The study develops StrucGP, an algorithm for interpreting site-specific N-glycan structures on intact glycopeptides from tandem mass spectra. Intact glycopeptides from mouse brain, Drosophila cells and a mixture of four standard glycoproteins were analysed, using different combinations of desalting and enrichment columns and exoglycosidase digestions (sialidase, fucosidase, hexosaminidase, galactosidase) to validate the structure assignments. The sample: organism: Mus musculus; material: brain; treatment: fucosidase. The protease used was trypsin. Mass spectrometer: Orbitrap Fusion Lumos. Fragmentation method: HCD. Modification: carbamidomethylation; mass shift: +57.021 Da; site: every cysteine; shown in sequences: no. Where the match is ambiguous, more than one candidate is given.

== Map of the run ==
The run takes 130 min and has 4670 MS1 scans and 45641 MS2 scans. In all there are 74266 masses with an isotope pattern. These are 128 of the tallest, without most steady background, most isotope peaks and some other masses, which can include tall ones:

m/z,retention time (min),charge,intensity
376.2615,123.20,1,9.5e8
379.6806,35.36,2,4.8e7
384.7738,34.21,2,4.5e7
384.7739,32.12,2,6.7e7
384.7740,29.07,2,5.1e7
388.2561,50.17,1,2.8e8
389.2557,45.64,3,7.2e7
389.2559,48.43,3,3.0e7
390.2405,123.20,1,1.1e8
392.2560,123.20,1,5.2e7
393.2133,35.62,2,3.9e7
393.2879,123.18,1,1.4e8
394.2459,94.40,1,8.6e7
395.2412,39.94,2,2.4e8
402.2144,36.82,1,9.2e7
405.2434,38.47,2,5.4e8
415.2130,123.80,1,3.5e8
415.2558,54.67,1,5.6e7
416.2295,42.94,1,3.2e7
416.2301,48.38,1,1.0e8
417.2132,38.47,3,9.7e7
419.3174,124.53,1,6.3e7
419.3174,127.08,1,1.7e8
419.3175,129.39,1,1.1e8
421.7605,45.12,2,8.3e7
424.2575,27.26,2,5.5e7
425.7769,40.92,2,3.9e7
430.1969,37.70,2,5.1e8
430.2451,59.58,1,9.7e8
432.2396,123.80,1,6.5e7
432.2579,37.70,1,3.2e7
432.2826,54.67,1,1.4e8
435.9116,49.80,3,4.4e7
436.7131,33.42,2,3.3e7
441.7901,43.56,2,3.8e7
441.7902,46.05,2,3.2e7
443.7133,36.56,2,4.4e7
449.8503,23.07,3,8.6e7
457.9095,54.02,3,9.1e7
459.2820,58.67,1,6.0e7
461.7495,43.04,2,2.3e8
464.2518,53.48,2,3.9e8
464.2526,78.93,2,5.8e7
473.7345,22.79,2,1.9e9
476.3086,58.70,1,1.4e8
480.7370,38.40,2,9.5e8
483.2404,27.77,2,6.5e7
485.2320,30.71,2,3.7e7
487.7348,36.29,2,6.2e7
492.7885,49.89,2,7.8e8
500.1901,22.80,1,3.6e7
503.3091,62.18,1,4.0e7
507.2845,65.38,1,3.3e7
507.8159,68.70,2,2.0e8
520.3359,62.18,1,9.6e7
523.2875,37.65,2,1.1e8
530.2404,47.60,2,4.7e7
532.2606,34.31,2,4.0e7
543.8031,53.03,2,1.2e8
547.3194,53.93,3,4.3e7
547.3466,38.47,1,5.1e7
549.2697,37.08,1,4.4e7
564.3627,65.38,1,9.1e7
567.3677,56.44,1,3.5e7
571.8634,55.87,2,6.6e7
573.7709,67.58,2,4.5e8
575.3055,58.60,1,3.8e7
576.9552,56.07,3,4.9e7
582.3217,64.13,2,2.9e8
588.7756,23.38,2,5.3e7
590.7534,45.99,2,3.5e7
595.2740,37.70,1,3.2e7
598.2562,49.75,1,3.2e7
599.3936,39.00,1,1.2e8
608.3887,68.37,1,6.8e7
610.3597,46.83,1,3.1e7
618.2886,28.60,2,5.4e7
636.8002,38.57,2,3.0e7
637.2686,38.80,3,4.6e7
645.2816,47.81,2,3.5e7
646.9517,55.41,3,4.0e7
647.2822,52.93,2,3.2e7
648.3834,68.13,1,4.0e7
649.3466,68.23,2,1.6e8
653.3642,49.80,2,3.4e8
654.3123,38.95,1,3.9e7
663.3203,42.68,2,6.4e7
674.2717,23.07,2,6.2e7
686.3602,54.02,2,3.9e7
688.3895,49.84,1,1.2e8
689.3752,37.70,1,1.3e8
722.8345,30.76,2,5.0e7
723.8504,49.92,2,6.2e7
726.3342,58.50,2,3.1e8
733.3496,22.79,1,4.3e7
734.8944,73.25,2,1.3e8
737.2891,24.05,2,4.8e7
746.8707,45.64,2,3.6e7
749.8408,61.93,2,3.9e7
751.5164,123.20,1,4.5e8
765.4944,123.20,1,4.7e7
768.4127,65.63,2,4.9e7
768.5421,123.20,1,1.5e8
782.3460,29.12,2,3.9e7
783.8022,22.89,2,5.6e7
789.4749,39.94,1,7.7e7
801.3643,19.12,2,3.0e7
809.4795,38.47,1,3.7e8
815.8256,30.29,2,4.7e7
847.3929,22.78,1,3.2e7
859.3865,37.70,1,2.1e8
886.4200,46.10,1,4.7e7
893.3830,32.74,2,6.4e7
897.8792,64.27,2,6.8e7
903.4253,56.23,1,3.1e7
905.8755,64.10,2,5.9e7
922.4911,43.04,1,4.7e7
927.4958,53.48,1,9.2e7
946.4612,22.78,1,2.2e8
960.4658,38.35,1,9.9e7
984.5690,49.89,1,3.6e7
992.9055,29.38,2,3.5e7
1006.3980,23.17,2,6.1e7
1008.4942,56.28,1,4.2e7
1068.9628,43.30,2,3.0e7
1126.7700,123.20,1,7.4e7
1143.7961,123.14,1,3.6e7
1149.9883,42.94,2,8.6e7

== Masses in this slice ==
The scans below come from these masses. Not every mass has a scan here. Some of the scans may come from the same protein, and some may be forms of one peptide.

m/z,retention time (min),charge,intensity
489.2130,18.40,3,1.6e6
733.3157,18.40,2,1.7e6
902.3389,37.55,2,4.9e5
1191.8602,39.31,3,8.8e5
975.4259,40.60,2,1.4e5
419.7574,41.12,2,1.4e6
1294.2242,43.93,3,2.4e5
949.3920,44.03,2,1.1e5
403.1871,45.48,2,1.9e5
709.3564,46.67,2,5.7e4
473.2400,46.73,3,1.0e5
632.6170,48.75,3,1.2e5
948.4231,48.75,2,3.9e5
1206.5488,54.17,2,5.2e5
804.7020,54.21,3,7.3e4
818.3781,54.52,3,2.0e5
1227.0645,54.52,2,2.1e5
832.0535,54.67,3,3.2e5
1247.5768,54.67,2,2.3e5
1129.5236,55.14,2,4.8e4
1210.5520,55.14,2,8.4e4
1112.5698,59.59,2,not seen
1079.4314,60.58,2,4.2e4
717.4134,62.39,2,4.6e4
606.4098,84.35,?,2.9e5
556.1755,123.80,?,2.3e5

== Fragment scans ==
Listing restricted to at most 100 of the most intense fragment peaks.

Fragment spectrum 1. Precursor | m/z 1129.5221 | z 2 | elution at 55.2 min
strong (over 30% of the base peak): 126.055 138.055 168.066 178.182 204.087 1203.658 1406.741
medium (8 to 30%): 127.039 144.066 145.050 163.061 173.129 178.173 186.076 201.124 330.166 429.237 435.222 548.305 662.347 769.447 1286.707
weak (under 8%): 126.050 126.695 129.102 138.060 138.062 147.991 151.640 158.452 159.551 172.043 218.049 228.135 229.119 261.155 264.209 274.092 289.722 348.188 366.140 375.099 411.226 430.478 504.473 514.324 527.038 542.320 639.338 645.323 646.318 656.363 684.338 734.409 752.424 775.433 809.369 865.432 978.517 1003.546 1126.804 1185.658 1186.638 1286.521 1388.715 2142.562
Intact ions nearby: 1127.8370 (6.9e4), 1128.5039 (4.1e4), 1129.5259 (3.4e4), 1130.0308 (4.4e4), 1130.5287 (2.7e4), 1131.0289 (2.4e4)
Explained peaks: 261.155 [y2 +NK], 348.188 [y3 +S], 435.222 [y4 +S], 548.305 [y5 +L], 662.347 [y6 +N], 775.433 [y7 +L], 1003.546 [y9 +EV], 201.124 [b2 +SL], 330.166 [b3 +E], 429.237 [b4 +V], 542.320 [b5 +L], 656.363 [b6 +N], 769.447 [b7 +L], 129.102 [y1-H2O], 645.323 [y6-NH3], 411.226 [b4-H2O], 639.338 [b6-NH3], 752.424 [b7-NH3], 173.129 [a2], 514.324 [a5], 138.055 [oxonium HexNAc fragment], 144.066 [oxonium HexNAc fragment], 168.066 [oxonium HexNAc-2H2O], 186.076 [oxonium HexNAc-H2O], 204.087 [oxonium HexNAc], 366.140 [oxonium HexHexNAc], 1203.658 [Y0], 1406.741 [Y1], 228.135 [int. LN], 229.119 [int. EV]
Sequences that fit:
  SLEVLN[+1054.3700]LSSNK [90%]
From: Oligodendrocyte-myelin glycoprotein (Omg, Q63912)

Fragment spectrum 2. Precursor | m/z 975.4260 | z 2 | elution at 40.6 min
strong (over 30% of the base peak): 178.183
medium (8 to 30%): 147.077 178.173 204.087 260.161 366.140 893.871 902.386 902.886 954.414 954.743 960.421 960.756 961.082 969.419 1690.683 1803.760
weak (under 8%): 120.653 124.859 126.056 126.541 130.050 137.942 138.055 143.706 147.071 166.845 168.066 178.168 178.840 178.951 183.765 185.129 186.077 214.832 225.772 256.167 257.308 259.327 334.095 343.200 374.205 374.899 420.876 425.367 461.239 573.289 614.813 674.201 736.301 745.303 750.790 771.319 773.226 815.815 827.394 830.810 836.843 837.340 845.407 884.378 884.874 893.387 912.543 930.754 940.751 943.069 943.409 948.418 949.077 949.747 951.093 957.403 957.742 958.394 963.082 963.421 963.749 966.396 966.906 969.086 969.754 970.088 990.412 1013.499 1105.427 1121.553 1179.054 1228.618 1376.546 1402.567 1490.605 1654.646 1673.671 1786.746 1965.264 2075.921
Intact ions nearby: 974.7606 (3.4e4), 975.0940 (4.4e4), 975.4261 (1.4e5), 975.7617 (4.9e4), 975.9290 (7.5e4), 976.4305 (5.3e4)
Explained peaks: 147.077 [y1 +Q], 260.161 [y2 +I], 374.205 [y3 +N], 461.239 [y4 +S], 990.412 [y10], 1105.427 [y11 +D], 185.129 [b2 +AL], 256.167 [b3 +A], 343.200 [b4 +S], 573.289 [b6 +ET], 845.407 [b9 +NGT], 960.421 [b10 +D], 1402.567 [b15], 1690.683 [b18 +SSN], 1803.760 [b19 +I], 130.050 [y1-NH3], 771.319 [y8-H2O], 827.394 [b9-H2O], 943.409 [b10-NH3], 1673.671 [b18-NH3], 1786.746 [b19-NH3], 966.906 [precursor-NH3²⁺]
Sequences that fit:
  ALASETNGTDSNGSN[-17.0265]SSNIQ [45%]
  ALASETNGTDSN[-17.0265]GSNSSNIQ [25%]
  something unlisted [30%]
From: Protein phosphatase 3 catalytic subunit alpha (Ppp3ca, P63328), if the peptide is right

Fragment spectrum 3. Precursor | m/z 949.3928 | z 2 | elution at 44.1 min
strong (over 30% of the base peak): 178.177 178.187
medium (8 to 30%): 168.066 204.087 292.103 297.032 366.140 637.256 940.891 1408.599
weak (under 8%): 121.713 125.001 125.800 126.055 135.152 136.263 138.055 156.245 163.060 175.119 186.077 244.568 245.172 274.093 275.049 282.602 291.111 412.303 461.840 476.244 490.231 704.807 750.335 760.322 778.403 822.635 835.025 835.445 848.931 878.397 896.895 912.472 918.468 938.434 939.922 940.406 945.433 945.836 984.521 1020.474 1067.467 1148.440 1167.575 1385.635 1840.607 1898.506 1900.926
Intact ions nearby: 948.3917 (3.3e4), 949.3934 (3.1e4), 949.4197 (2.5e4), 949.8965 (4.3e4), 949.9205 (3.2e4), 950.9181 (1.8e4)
Explained peaks: 175.119 [y1 +R], 637.256 [y5], 750.335 [y6 +L], 878.397 [y7 +Q], 1020.474 [y9 +AA], 1148.440 [b12]
Sequences that fit:
  SGEEEDSGSAAQLGMCNR [90%]
From: Huntingtin (Htt, P42859)

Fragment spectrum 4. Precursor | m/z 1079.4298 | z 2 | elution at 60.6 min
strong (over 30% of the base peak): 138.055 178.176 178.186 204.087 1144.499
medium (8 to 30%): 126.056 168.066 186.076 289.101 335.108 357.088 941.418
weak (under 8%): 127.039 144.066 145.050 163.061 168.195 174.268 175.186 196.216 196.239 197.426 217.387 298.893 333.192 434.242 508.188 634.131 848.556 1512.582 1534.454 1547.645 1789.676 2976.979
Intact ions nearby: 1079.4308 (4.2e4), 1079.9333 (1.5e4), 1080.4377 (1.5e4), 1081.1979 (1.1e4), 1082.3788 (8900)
Explained peaks: 333.192 [y2 +WK], 434.242 [y3 +T], 508.188 [b4], 138.055 [oxonium HexNAc fragment], 144.066 [oxonium HexNAc fragment], 168.066 [oxonium HexNAc-2H2O], 186.076 [oxonium HexNAc-H2O], 204.087 [oxonium HexNAc], 941.418 [Y0], 1144.499 [Y1]
Sequences that fit:
  DMN[+1216.4229]FTWK [90%]
From: Transmembrane protein 181A (Tmem181a, A0A338P7C9)

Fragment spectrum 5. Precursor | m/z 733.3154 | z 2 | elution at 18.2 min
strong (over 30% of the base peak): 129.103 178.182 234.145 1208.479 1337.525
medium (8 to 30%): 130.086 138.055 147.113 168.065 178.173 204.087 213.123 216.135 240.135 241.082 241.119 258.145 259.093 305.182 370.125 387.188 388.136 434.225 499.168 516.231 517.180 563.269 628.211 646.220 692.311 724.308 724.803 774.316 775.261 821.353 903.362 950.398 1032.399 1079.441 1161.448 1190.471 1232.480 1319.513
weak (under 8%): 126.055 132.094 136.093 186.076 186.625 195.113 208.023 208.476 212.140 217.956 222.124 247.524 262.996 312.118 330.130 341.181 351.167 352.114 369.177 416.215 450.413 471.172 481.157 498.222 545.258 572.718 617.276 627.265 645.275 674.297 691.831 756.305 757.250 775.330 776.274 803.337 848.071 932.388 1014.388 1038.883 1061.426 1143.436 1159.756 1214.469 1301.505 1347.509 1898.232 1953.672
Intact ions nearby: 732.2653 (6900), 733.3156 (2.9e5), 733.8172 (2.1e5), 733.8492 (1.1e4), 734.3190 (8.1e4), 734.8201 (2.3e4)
Explained peaks: 147.113 [y1 +K], 234.145 [y2 +S], 305.182 [y3 +A], 434.225 [y4 +E], 563.269 [y5 +E], 692.311 [y6 +E], 821.353 [y7 +E], 950.398 [y8 +E], 1079.441 [y9 +E], 1208.479 [y10 +E], 1337.525 [y11 +E], 258.145 [b2 +KE], 387.188 [b3 +E], 516.231 [b4 +E], 645.275 [b5 +E], 774.316 [b6 +E], 903.362 [b7 +E], 1032.399 [b8 +E], 1161.448 [b9 +E], 1232.480 [b10 +A], 1319.513 [b11 +S], 129.103 [y1-H2O], 130.086 [y1-NH3], 216.135 [y2-H2O], 416.215 [y4-H2O], 545.258 [y5-H2O], 674.297 [y6-H2O], 803.337 [y7-H2O], 932.388 [y8-H2O], 1061.426 [y9-H2O], 1190.471 [y10-H2O], 240.135 [b2-H2O], 241.119 [b2-NH3], 369.177 [b3-H2O], 498.222 [b4-H2O], 627.265 [b5-H2O], 756.305 [b6-H2O], 1014.388 [b8-H2O], 1143.436 [b9-H2O], 572.718 [b9-NH3²⁺], 1214.469 [b10-H2O], 1301.505 [b11-H2O], 617.276 [a5], 724.308 [precursor-H2O²⁺], 724.803 [precursor-NH3²⁺], 241.082 [int. EE-H2O], 259.093 [int. EE], 312.118 [int. EEA-H2O], 330.130 [int. EEA], 370.125 [int. EEE-H2O], 388.136 [int. EEE], 517.180 [int. EEEE]
Sequences that fit:
  KEEEEEEEEASK [99%]
From: Alpha-internexin (Ina, P46660)

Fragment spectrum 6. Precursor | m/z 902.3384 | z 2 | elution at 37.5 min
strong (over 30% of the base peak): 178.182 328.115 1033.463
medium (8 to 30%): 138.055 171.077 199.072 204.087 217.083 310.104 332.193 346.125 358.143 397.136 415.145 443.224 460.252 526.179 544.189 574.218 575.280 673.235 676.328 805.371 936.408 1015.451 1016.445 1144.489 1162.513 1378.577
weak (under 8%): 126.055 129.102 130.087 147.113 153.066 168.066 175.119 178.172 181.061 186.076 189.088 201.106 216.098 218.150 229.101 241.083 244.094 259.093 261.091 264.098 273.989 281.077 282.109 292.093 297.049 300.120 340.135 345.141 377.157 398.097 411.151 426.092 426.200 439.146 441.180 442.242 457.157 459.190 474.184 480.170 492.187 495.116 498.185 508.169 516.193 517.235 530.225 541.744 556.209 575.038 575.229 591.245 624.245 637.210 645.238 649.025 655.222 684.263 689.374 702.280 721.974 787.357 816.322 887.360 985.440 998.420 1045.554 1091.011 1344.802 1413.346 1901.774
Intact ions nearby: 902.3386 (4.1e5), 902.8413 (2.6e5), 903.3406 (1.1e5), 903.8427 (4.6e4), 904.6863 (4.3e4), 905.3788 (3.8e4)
Explained peaks: 147.113 [y1 +K], 218.150 [y2 +A], 332.193 [y3 +N], 460.252 [y4 +Q], 575.280 [y5 +D], 676.328 [y6 +T], 805.371 [y7 +E], 936.408 [y8 +M], 1033.463 [y9 +P], 517.235 [y9²⁺], 1162.513 [y10 +E], 1378.577 [y12 +SE], 297.049 [b2 +S[+79.9663]E], 426.092 [b3 +E], 129.102 [y1-H2O], 130.087 [y1-NH3], 442.242 [y4-H2O], 443.224 [y4-NH3], 787.357 [y7-H2O], 1015.451 [y9-H2O], 1016.445 [y9-NH3], 1144.489 [y10-H2O], 199.072 [b2-H3PO4], 328.115 [b3-H3PO4], 415.145 [b4-H3PO4], 495.116 [b4-H2O], 544.189 [b5-H3PO4], 673.235 [b6-H3PO4], 398.097 [a3], 189.088 [int. ES-CO], 201.106 [int. PM-CO], 216.098 [int. DQ-CO], 217.083 [int. ES], 229.101 [int. PM], 241.083 [int. EE-H2O], 244.094 [int. DQ], 259.093 [int. EE], 261.091 [int. ME], 340.135 [int. EPM-H2O], 345.141 [int. TDQ], 346.125 [int. EES], 358.143 [int. EPM], 459.190 [int. PMET], 474.184 [int. ETDQ], 574.218 [int. PMETD], 702.280 [int. PMETDQ]
Sequences that fit:
  S[+79.9663]EESEEPMETDQNAK [95%]
From: Heat shock 70 kDa protein 4 (Hspa4, Q61316)

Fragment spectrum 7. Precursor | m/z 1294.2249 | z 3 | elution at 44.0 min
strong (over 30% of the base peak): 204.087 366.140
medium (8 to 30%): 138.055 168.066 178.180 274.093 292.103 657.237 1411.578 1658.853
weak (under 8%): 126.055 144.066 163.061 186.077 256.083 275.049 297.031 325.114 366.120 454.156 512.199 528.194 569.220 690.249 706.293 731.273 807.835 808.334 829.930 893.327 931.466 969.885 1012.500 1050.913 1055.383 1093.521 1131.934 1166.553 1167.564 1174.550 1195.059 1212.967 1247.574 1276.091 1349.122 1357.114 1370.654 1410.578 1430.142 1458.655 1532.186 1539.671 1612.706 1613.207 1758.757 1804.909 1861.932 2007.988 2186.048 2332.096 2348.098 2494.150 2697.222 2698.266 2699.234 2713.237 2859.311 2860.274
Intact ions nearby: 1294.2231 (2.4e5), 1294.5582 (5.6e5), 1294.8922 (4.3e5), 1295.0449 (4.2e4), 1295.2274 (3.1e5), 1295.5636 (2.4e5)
Explained peaks: no assignments
Sequences that fit: none found

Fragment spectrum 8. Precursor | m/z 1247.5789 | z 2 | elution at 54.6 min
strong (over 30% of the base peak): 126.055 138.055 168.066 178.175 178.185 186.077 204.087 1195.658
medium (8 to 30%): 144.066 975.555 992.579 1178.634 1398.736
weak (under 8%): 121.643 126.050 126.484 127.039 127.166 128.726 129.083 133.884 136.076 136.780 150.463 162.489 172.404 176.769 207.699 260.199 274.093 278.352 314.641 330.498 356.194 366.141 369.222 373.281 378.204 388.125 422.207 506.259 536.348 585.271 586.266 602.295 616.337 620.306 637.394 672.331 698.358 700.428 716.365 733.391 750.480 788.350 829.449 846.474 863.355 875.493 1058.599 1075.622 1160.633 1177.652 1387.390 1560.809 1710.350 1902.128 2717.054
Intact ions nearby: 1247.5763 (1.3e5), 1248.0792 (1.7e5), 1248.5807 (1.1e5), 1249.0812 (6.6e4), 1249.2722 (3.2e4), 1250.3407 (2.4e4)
Explained peaks: 260.199 [y2 +LK], 373.281 [y3 +L], 536.348 [y4 +Y], 637.394 [y5 +T], 750.480 [y6 +I], 356.194 [b3 +QNI], 620.306 [b5 +TY], 733.391 [b6 +L], 846.474 [b7 +L], 602.295 [b5-H2O], 716.365 [b6-NH3], 829.449 [b7-NH3], 138.055 [oxonium HexNAc fragment], 144.066 [oxonium HexNAc fragment], 168.066 [oxonium HexNAc-2H2O], 186.077 [oxonium HexNAc-H2O], 204.087 [oxonium HexNAc], 366.141 [oxonium HexHexNAc], 992.579 [Y0], 1195.658 [Y1], 1398.736 [Y2], 378.204 [int. ITY], 136.076 [imm. Y]
Sequences that fit:
  QNITYLLK carrying about 1502 Da of N-glycan of unsettled composition [90%]
From: Oligodendrocyte-myelin glycoprotein (Omg, Q63912)

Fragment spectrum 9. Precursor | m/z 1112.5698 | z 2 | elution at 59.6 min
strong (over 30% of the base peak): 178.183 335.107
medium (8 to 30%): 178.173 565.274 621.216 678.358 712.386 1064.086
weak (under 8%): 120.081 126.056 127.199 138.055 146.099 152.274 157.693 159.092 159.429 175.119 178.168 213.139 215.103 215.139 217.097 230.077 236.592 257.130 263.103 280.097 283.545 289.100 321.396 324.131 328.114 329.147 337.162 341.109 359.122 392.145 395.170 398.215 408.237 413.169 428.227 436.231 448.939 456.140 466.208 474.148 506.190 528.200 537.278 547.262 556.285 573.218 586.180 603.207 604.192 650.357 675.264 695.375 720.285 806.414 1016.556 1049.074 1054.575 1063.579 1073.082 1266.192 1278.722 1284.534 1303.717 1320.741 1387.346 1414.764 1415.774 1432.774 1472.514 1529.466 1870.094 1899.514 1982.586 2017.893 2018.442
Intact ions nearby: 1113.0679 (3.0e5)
Explained peaks: 175.119 [y1 +R], 436.231 [b5], 565.274 [b6 +E], 678.358 [b7 +L], 806.414 [b8 +Q], 1016.556 [b10 +PL], 1414.764 [b14], 428.227 [y4-H3PO4], 712.386 [y6-H3PO4], 1320.741 [y12-H3PO4], 547.262 [b6-H2O], 408.237 [a5], 537.278 [a6], 1063.579 [precursor-H3PO4²⁺], 1064.086 [precursor-H3PO4²⁺ isotope], 1415.774 [b14 isotope]
Sequences that fit:
  VAAGHELQPLAIVDQRPS[+79.9663]SR [50%]
  VAAGHELQPLAIVDQRPSS[+79.9663]R [40%]
From: Gap junction alpha-1 protein (Gja1, P23242)

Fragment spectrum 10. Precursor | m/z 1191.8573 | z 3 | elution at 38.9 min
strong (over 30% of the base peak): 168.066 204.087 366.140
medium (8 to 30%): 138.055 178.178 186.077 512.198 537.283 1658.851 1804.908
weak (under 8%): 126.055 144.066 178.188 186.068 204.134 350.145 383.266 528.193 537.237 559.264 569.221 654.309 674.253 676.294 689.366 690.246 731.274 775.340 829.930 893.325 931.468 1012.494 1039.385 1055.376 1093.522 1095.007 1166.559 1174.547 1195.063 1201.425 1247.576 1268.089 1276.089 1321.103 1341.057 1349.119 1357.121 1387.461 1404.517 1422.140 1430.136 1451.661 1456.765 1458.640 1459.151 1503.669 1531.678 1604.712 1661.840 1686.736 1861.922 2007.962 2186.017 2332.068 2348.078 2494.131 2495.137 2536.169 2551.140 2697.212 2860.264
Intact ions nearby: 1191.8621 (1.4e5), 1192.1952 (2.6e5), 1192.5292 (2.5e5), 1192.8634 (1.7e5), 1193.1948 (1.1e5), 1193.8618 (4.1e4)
Explained peaks: no assignments
Sequences that fit: no reliable match

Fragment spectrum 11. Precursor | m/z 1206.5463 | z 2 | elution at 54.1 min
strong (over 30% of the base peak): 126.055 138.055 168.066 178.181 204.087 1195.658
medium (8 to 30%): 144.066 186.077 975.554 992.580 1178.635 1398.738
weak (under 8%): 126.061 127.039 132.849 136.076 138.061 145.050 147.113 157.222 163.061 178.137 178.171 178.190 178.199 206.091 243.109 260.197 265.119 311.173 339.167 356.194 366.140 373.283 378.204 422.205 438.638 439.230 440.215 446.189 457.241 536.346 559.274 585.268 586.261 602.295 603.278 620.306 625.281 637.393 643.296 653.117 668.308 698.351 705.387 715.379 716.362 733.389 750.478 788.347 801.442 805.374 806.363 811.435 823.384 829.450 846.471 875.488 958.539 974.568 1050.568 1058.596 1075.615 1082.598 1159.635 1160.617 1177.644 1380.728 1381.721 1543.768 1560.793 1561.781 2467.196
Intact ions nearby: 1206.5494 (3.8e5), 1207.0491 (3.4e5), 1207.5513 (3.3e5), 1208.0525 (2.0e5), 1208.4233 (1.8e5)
Explained peaks: 147.113 [y1 +K], 260.197 [y2 +L], 373.283 [y3 +L], 536.346 [y4 +Y], 637.393 [y5 +T], 750.478 [y6 +I], 243.109 [b2 +QN], 356.194 [b3 +I], 457.241 [b4 +T], 620.306 [b5 +Y], 733.389 [b6 +L], 846.471 [b7 +L], 339.167 [b3-NH3], 439.230 [b4-H2O], 440.215 [b4-NH3], 602.295 [b5-H2O], 603.278 [b5-NH3], 715.379 [b6-H2O], 716.362 [b6-NH3], 829.450 [b7-NH3], 138.055 [oxonium HexNAc fragment], 144.066 [oxonium HexNAc fragment], 168.066 [oxonium HexNAc-2H2O], 186.077 [oxonium HexNAc-H2O], 204.087 [oxonium HexNAc], 366.140 [oxonium HexHexNAc], 992.580 [Y0], 1195.658 [Y1], 1398.738 [Y2], 1560.793 [Y3], 265.119 [int. TY], 378.204 [int. ITY], 136.076 [imm. Y]
Sequences that fit:
  QN[+1419.5022]ITYLLK [90%]
From: Oligodendrocyte-myelin glycoprotein (Omg, Q63912)

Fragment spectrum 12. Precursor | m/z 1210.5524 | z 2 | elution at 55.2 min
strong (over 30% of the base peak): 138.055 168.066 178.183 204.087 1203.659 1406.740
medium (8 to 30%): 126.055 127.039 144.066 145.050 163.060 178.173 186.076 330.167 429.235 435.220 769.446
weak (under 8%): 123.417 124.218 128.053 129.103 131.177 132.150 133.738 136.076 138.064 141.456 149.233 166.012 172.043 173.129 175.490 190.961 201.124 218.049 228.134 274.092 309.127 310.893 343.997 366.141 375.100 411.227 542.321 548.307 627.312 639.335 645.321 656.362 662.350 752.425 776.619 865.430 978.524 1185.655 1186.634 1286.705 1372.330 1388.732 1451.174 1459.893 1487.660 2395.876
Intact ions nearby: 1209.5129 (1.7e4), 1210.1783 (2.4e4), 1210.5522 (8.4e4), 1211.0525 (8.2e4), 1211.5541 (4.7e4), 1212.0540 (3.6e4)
Explained peaks: 435.220 [y4], 548.307 [y5 +L], 662.350 [y6 +N], 201.124 [b2 +SL], 330.167 [b3 +E], 429.235 [b4 +V], 542.321 [b5 +L], 656.362 [b6 +N], 769.446 [b7 +L], 129.103 [y1-H2O], 645.321 [y6-NH3], 411.227 [b4-H2O], 639.335 [b6-NH3], 752.425 [b7-NH3], 173.129 [a2], 138.055 [oxonium HexNAc fragment], 144.066 [oxonium HexNAc fragment], 168.066 [oxonium HexNAc-2H2O], 186.076 [oxonium HexNAc-H2O], 204.087 [oxonium HexNAc], 366.141 [oxonium HexHexNAc], 1203.659 [Y0], 1406.740 [Y1], 228.134 [int. LN]
Sequences that fit:
  SLEVLN[+1216.4229]LSSNK [90%]
From: Oligodendrocyte-myelin glycoprotein (Omg, Q63912)

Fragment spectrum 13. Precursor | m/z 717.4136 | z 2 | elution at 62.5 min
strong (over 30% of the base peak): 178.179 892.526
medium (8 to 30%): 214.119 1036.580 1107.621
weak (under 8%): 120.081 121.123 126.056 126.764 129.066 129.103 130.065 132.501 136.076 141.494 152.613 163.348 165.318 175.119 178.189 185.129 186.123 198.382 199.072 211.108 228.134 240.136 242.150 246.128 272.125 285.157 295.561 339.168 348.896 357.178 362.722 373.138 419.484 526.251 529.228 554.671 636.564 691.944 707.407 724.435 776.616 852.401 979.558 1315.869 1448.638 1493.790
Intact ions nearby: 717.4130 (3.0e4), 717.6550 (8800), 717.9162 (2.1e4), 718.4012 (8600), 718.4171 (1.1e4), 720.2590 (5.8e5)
Explained peaks: 175.119 [y1 +R], 724.435 [y6], 892.526 [y8 +PA], 979.558 [y9 +S], 1036.580 [y10 +G], 1107.621 [y11 +A], 214.119 [b3 +GGV], 707.407 [y6-NH3], 186.123 [a3], 242.150 [int. IAG]
Sequences that fit:
  GGVIAGSPAPPELIR [99%]
From: Medium-chain acyl-CoA ligase ACSF2, mitochondrial (Acsf2, Q8VCW8)

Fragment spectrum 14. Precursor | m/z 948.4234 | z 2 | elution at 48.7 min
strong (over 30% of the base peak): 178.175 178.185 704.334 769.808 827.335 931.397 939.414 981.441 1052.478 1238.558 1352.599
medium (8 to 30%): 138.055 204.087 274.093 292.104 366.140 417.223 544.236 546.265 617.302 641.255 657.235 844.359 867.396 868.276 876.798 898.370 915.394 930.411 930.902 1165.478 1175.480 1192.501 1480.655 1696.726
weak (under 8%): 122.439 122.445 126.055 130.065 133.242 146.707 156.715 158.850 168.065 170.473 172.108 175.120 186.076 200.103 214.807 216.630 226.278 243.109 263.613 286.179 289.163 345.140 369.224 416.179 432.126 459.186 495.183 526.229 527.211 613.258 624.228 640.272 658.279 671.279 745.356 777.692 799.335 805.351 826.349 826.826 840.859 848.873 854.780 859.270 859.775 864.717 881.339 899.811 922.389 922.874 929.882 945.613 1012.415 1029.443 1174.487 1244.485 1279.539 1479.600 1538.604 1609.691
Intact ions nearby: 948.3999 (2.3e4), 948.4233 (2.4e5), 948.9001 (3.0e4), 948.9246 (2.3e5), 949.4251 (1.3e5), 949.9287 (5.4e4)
Explained peaks: 175.120 [y1 +R], 289.163 [y2 +N], 417.223 [y3 +Q], 546.265 [y4 +E], 617.302 [y5 +A], 704.334 [y6 +S], 867.396 [y7 +Y], 981.441 [y8 +N], 1052.478 [y9 +A], 1238.558 [y10 +W], 1352.599 [y11 +N], 1480.655 [y12 +Q], 1609.691 [y13 +E], 805.351 [y13²⁺], 1696.726 [y14 +S], 848.873 [y14²⁺], 200.103 [b2 +QA], 416.179 [b4 +SE], 544.236 [b5 +Q], 658.279 [b6 +N], 844.359 [b7 +W], 915.394 [b8 +A], 1029.443 [b9 +N], 1192.501 [b10 +Y], 1279.539 [b11 +S], 1479.600 [b13 +AE], 526.229 [b5-H2O], 527.211 [b5-NH3], 640.272 [b6-H2O], 641.255 [b6-NH3], 826.349 [b7-H2O], 827.335 [b7-NH3], 898.370 [b8-NH3], 1012.415 [b9-NH3], 1174.487 [b10-H2O], 1175.480 [b10-NH3], 172.108 [a2], 939.414 [precursor-H2O²⁺], 243.109 [int. QN], 345.140 [int. SEQ], 459.186 [int. SEQN]
Sequences that fit:
  QASEQNWANYSAEQNR [99%]
From: Gap junction alpha-1 protein (Gja1, P23242)

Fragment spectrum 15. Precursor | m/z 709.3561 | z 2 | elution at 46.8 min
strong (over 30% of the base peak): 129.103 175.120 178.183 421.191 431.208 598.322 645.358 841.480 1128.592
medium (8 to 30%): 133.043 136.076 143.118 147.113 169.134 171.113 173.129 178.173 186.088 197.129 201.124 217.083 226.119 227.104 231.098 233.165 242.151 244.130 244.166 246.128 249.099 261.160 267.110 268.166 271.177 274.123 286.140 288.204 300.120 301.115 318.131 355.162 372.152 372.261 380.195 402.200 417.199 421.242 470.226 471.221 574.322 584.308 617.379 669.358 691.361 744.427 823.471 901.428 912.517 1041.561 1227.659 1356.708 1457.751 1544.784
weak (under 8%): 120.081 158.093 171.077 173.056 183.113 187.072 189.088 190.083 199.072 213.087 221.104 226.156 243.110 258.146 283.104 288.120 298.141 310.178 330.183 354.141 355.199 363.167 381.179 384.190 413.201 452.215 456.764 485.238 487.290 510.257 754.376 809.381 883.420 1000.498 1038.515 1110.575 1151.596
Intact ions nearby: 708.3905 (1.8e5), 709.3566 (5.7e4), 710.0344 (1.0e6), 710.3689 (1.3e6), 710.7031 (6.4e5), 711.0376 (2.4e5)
Explained peaks: 147.113 [y1 +K], 310.178 [y2 +Y], 510.257 [y4 +AE], 1038.515 [y10], 1151.596 [y11 +L], 267.110 [b2 +EH], 380.195 [b3 +L], 809.381 [b8], 129.103 [y1-H2O], 249.099 [b2-H2O], 136.076 [imm. Y]
Sequences that fit:
  EHLGSAVDVAEYK [90%]
From: DNA-binding protein SATB2 (Satb2, Q8VI24)
Likely interfering peptide: VADGQISTEVSEAPVASDKPK [z=3] - 171.113 [b2], 244.166 [y2], 286.140 [b3], 372.261 [y3], 471.221 [b5], 487.290 [y4], 574.322 [y5], 584.308 [b6], 645.358 [y6], 744.427 [y7], 841.480 [y8], 901.428 [b9], 912.517 [y9], 1000.498 [b10], 1041.561 [y10], 1128.592 [y11], 1227.659 [y12], 1356.708 [y13], 1457.751 [y14], 1544.784 [y15]

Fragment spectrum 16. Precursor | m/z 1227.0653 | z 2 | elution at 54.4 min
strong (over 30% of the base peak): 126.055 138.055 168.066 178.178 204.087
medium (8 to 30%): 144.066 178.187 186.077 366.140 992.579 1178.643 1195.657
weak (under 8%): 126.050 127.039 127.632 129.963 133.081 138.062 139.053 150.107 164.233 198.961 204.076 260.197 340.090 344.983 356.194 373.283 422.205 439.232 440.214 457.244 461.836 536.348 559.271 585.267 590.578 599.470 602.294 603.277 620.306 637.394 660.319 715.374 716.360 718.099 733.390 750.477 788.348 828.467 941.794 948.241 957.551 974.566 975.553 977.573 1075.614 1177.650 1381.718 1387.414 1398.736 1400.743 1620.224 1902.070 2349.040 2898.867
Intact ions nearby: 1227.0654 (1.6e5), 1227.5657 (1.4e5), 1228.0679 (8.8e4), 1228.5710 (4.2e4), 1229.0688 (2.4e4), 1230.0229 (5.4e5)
Explained peaks: 260.197 [y2 +LK], 373.283 [y3 +L], 536.348 [y4 +Y], 637.394 [y5 +T], 750.477 [y6 +I], 356.194 [b3 +QNI], 457.244 [b4 +T], 620.306 [b5 +Y], 733.390 [b6 +L], 439.232 [b4-H2O], 440.214 [b4-NH3], 602.294 [b5-H2O], 603.277 [b5-NH3], 715.374 [b6-H2O], 716.360 [b6-NH3], 828.467 [b7-H2O], 138.055 [oxonium HexNAc fragment], 144.066 [oxonium HexNAc fragment], 168.066 [oxonium HexNAc-2H2O], 186.077 [oxonium HexNAc-H2O], 204.087 [oxonium HexNAc], 366.140 [oxonium HexHexNAc], 992.579 [Y0], 1195.657 [Y1], 1398.736 [Y2]
Sequences that fit:
  QN[+1460.5288]ITYLLK [90%]
From: Oligodendrocyte-myelin glycoprotein (Omg, Q63912)

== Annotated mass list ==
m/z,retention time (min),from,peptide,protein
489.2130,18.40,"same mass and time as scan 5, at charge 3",KEEEEEEEEASK,Ina
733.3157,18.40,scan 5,KEEEEEEEEASK,Ina
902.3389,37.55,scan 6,S[+79.9663]EESEEPMETDQNAK,Hspa4
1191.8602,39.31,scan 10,unknown,-
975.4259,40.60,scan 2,ALASETNGTDSNGSN[-17.0265]SSNIQ (only a guess),"Ppp3ca, if the peptide is right"
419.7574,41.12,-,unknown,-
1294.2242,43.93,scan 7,unknown,-
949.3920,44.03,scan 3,SGEEEDSGSAAQLGMCNR,Htt
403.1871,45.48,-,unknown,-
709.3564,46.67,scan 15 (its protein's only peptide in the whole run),EHLGSAVDVAEYK,Satb2 (rests on one peptide)
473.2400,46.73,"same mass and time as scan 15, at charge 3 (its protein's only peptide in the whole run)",EHLGSAVDVAEYK,Satb2 (rests on one peptide)
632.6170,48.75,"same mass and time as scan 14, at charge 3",QASEQNWANYSAEQNR,Gja1
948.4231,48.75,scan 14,QASEQNWANYSAEQNR,Gja1
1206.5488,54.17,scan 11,QN[+1419.5022]ITYLLK,Omg
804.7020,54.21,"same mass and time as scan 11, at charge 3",QN[+1419.5022]ITYLLK,Omg
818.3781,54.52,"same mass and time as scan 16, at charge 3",QN[+1460.5288]ITYLLK,Omg
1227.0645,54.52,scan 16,QN[+1460.5288]ITYLLK,Omg
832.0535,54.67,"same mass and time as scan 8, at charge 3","QNITYLLK with an N-glycan of about 1502 Da, composition not settled",Omg
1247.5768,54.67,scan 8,"QNITYLLK, glycosylated (about 1502 Da of glycan, composition uncertain)",Omg
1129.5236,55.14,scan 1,SLEVLN[+1054.3700]LSSNK,Omg
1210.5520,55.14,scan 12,SLEVLN[+1216.4229]LSSNK,Omg
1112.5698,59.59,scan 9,VAAGHELQPLAIVDQRPS[+79.9663]SR (site uncertain),Gja1
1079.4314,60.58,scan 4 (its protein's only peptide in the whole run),DMN[+1216.4229]FTWK,Tmem181a (rests on one peptide)
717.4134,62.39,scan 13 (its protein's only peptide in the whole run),GGVIAGSPAPPELIR,Acsf2 (rests on one peptide)
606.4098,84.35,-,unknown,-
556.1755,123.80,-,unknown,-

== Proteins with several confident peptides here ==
- Scans 1, 8, 11, 12 and 16: 2 peptides of Oligodendrocyte-myelin glycoprotein (Omg, Q63912). These scans cover residues 147-157 and 233-240 of its 440 residues.
- Scans 9 and 14: 2 peptides of Gap junction alpha-1 protein (Gja1, P23242). These scans cover residues 304-319 and 347-366 of its 382 residues.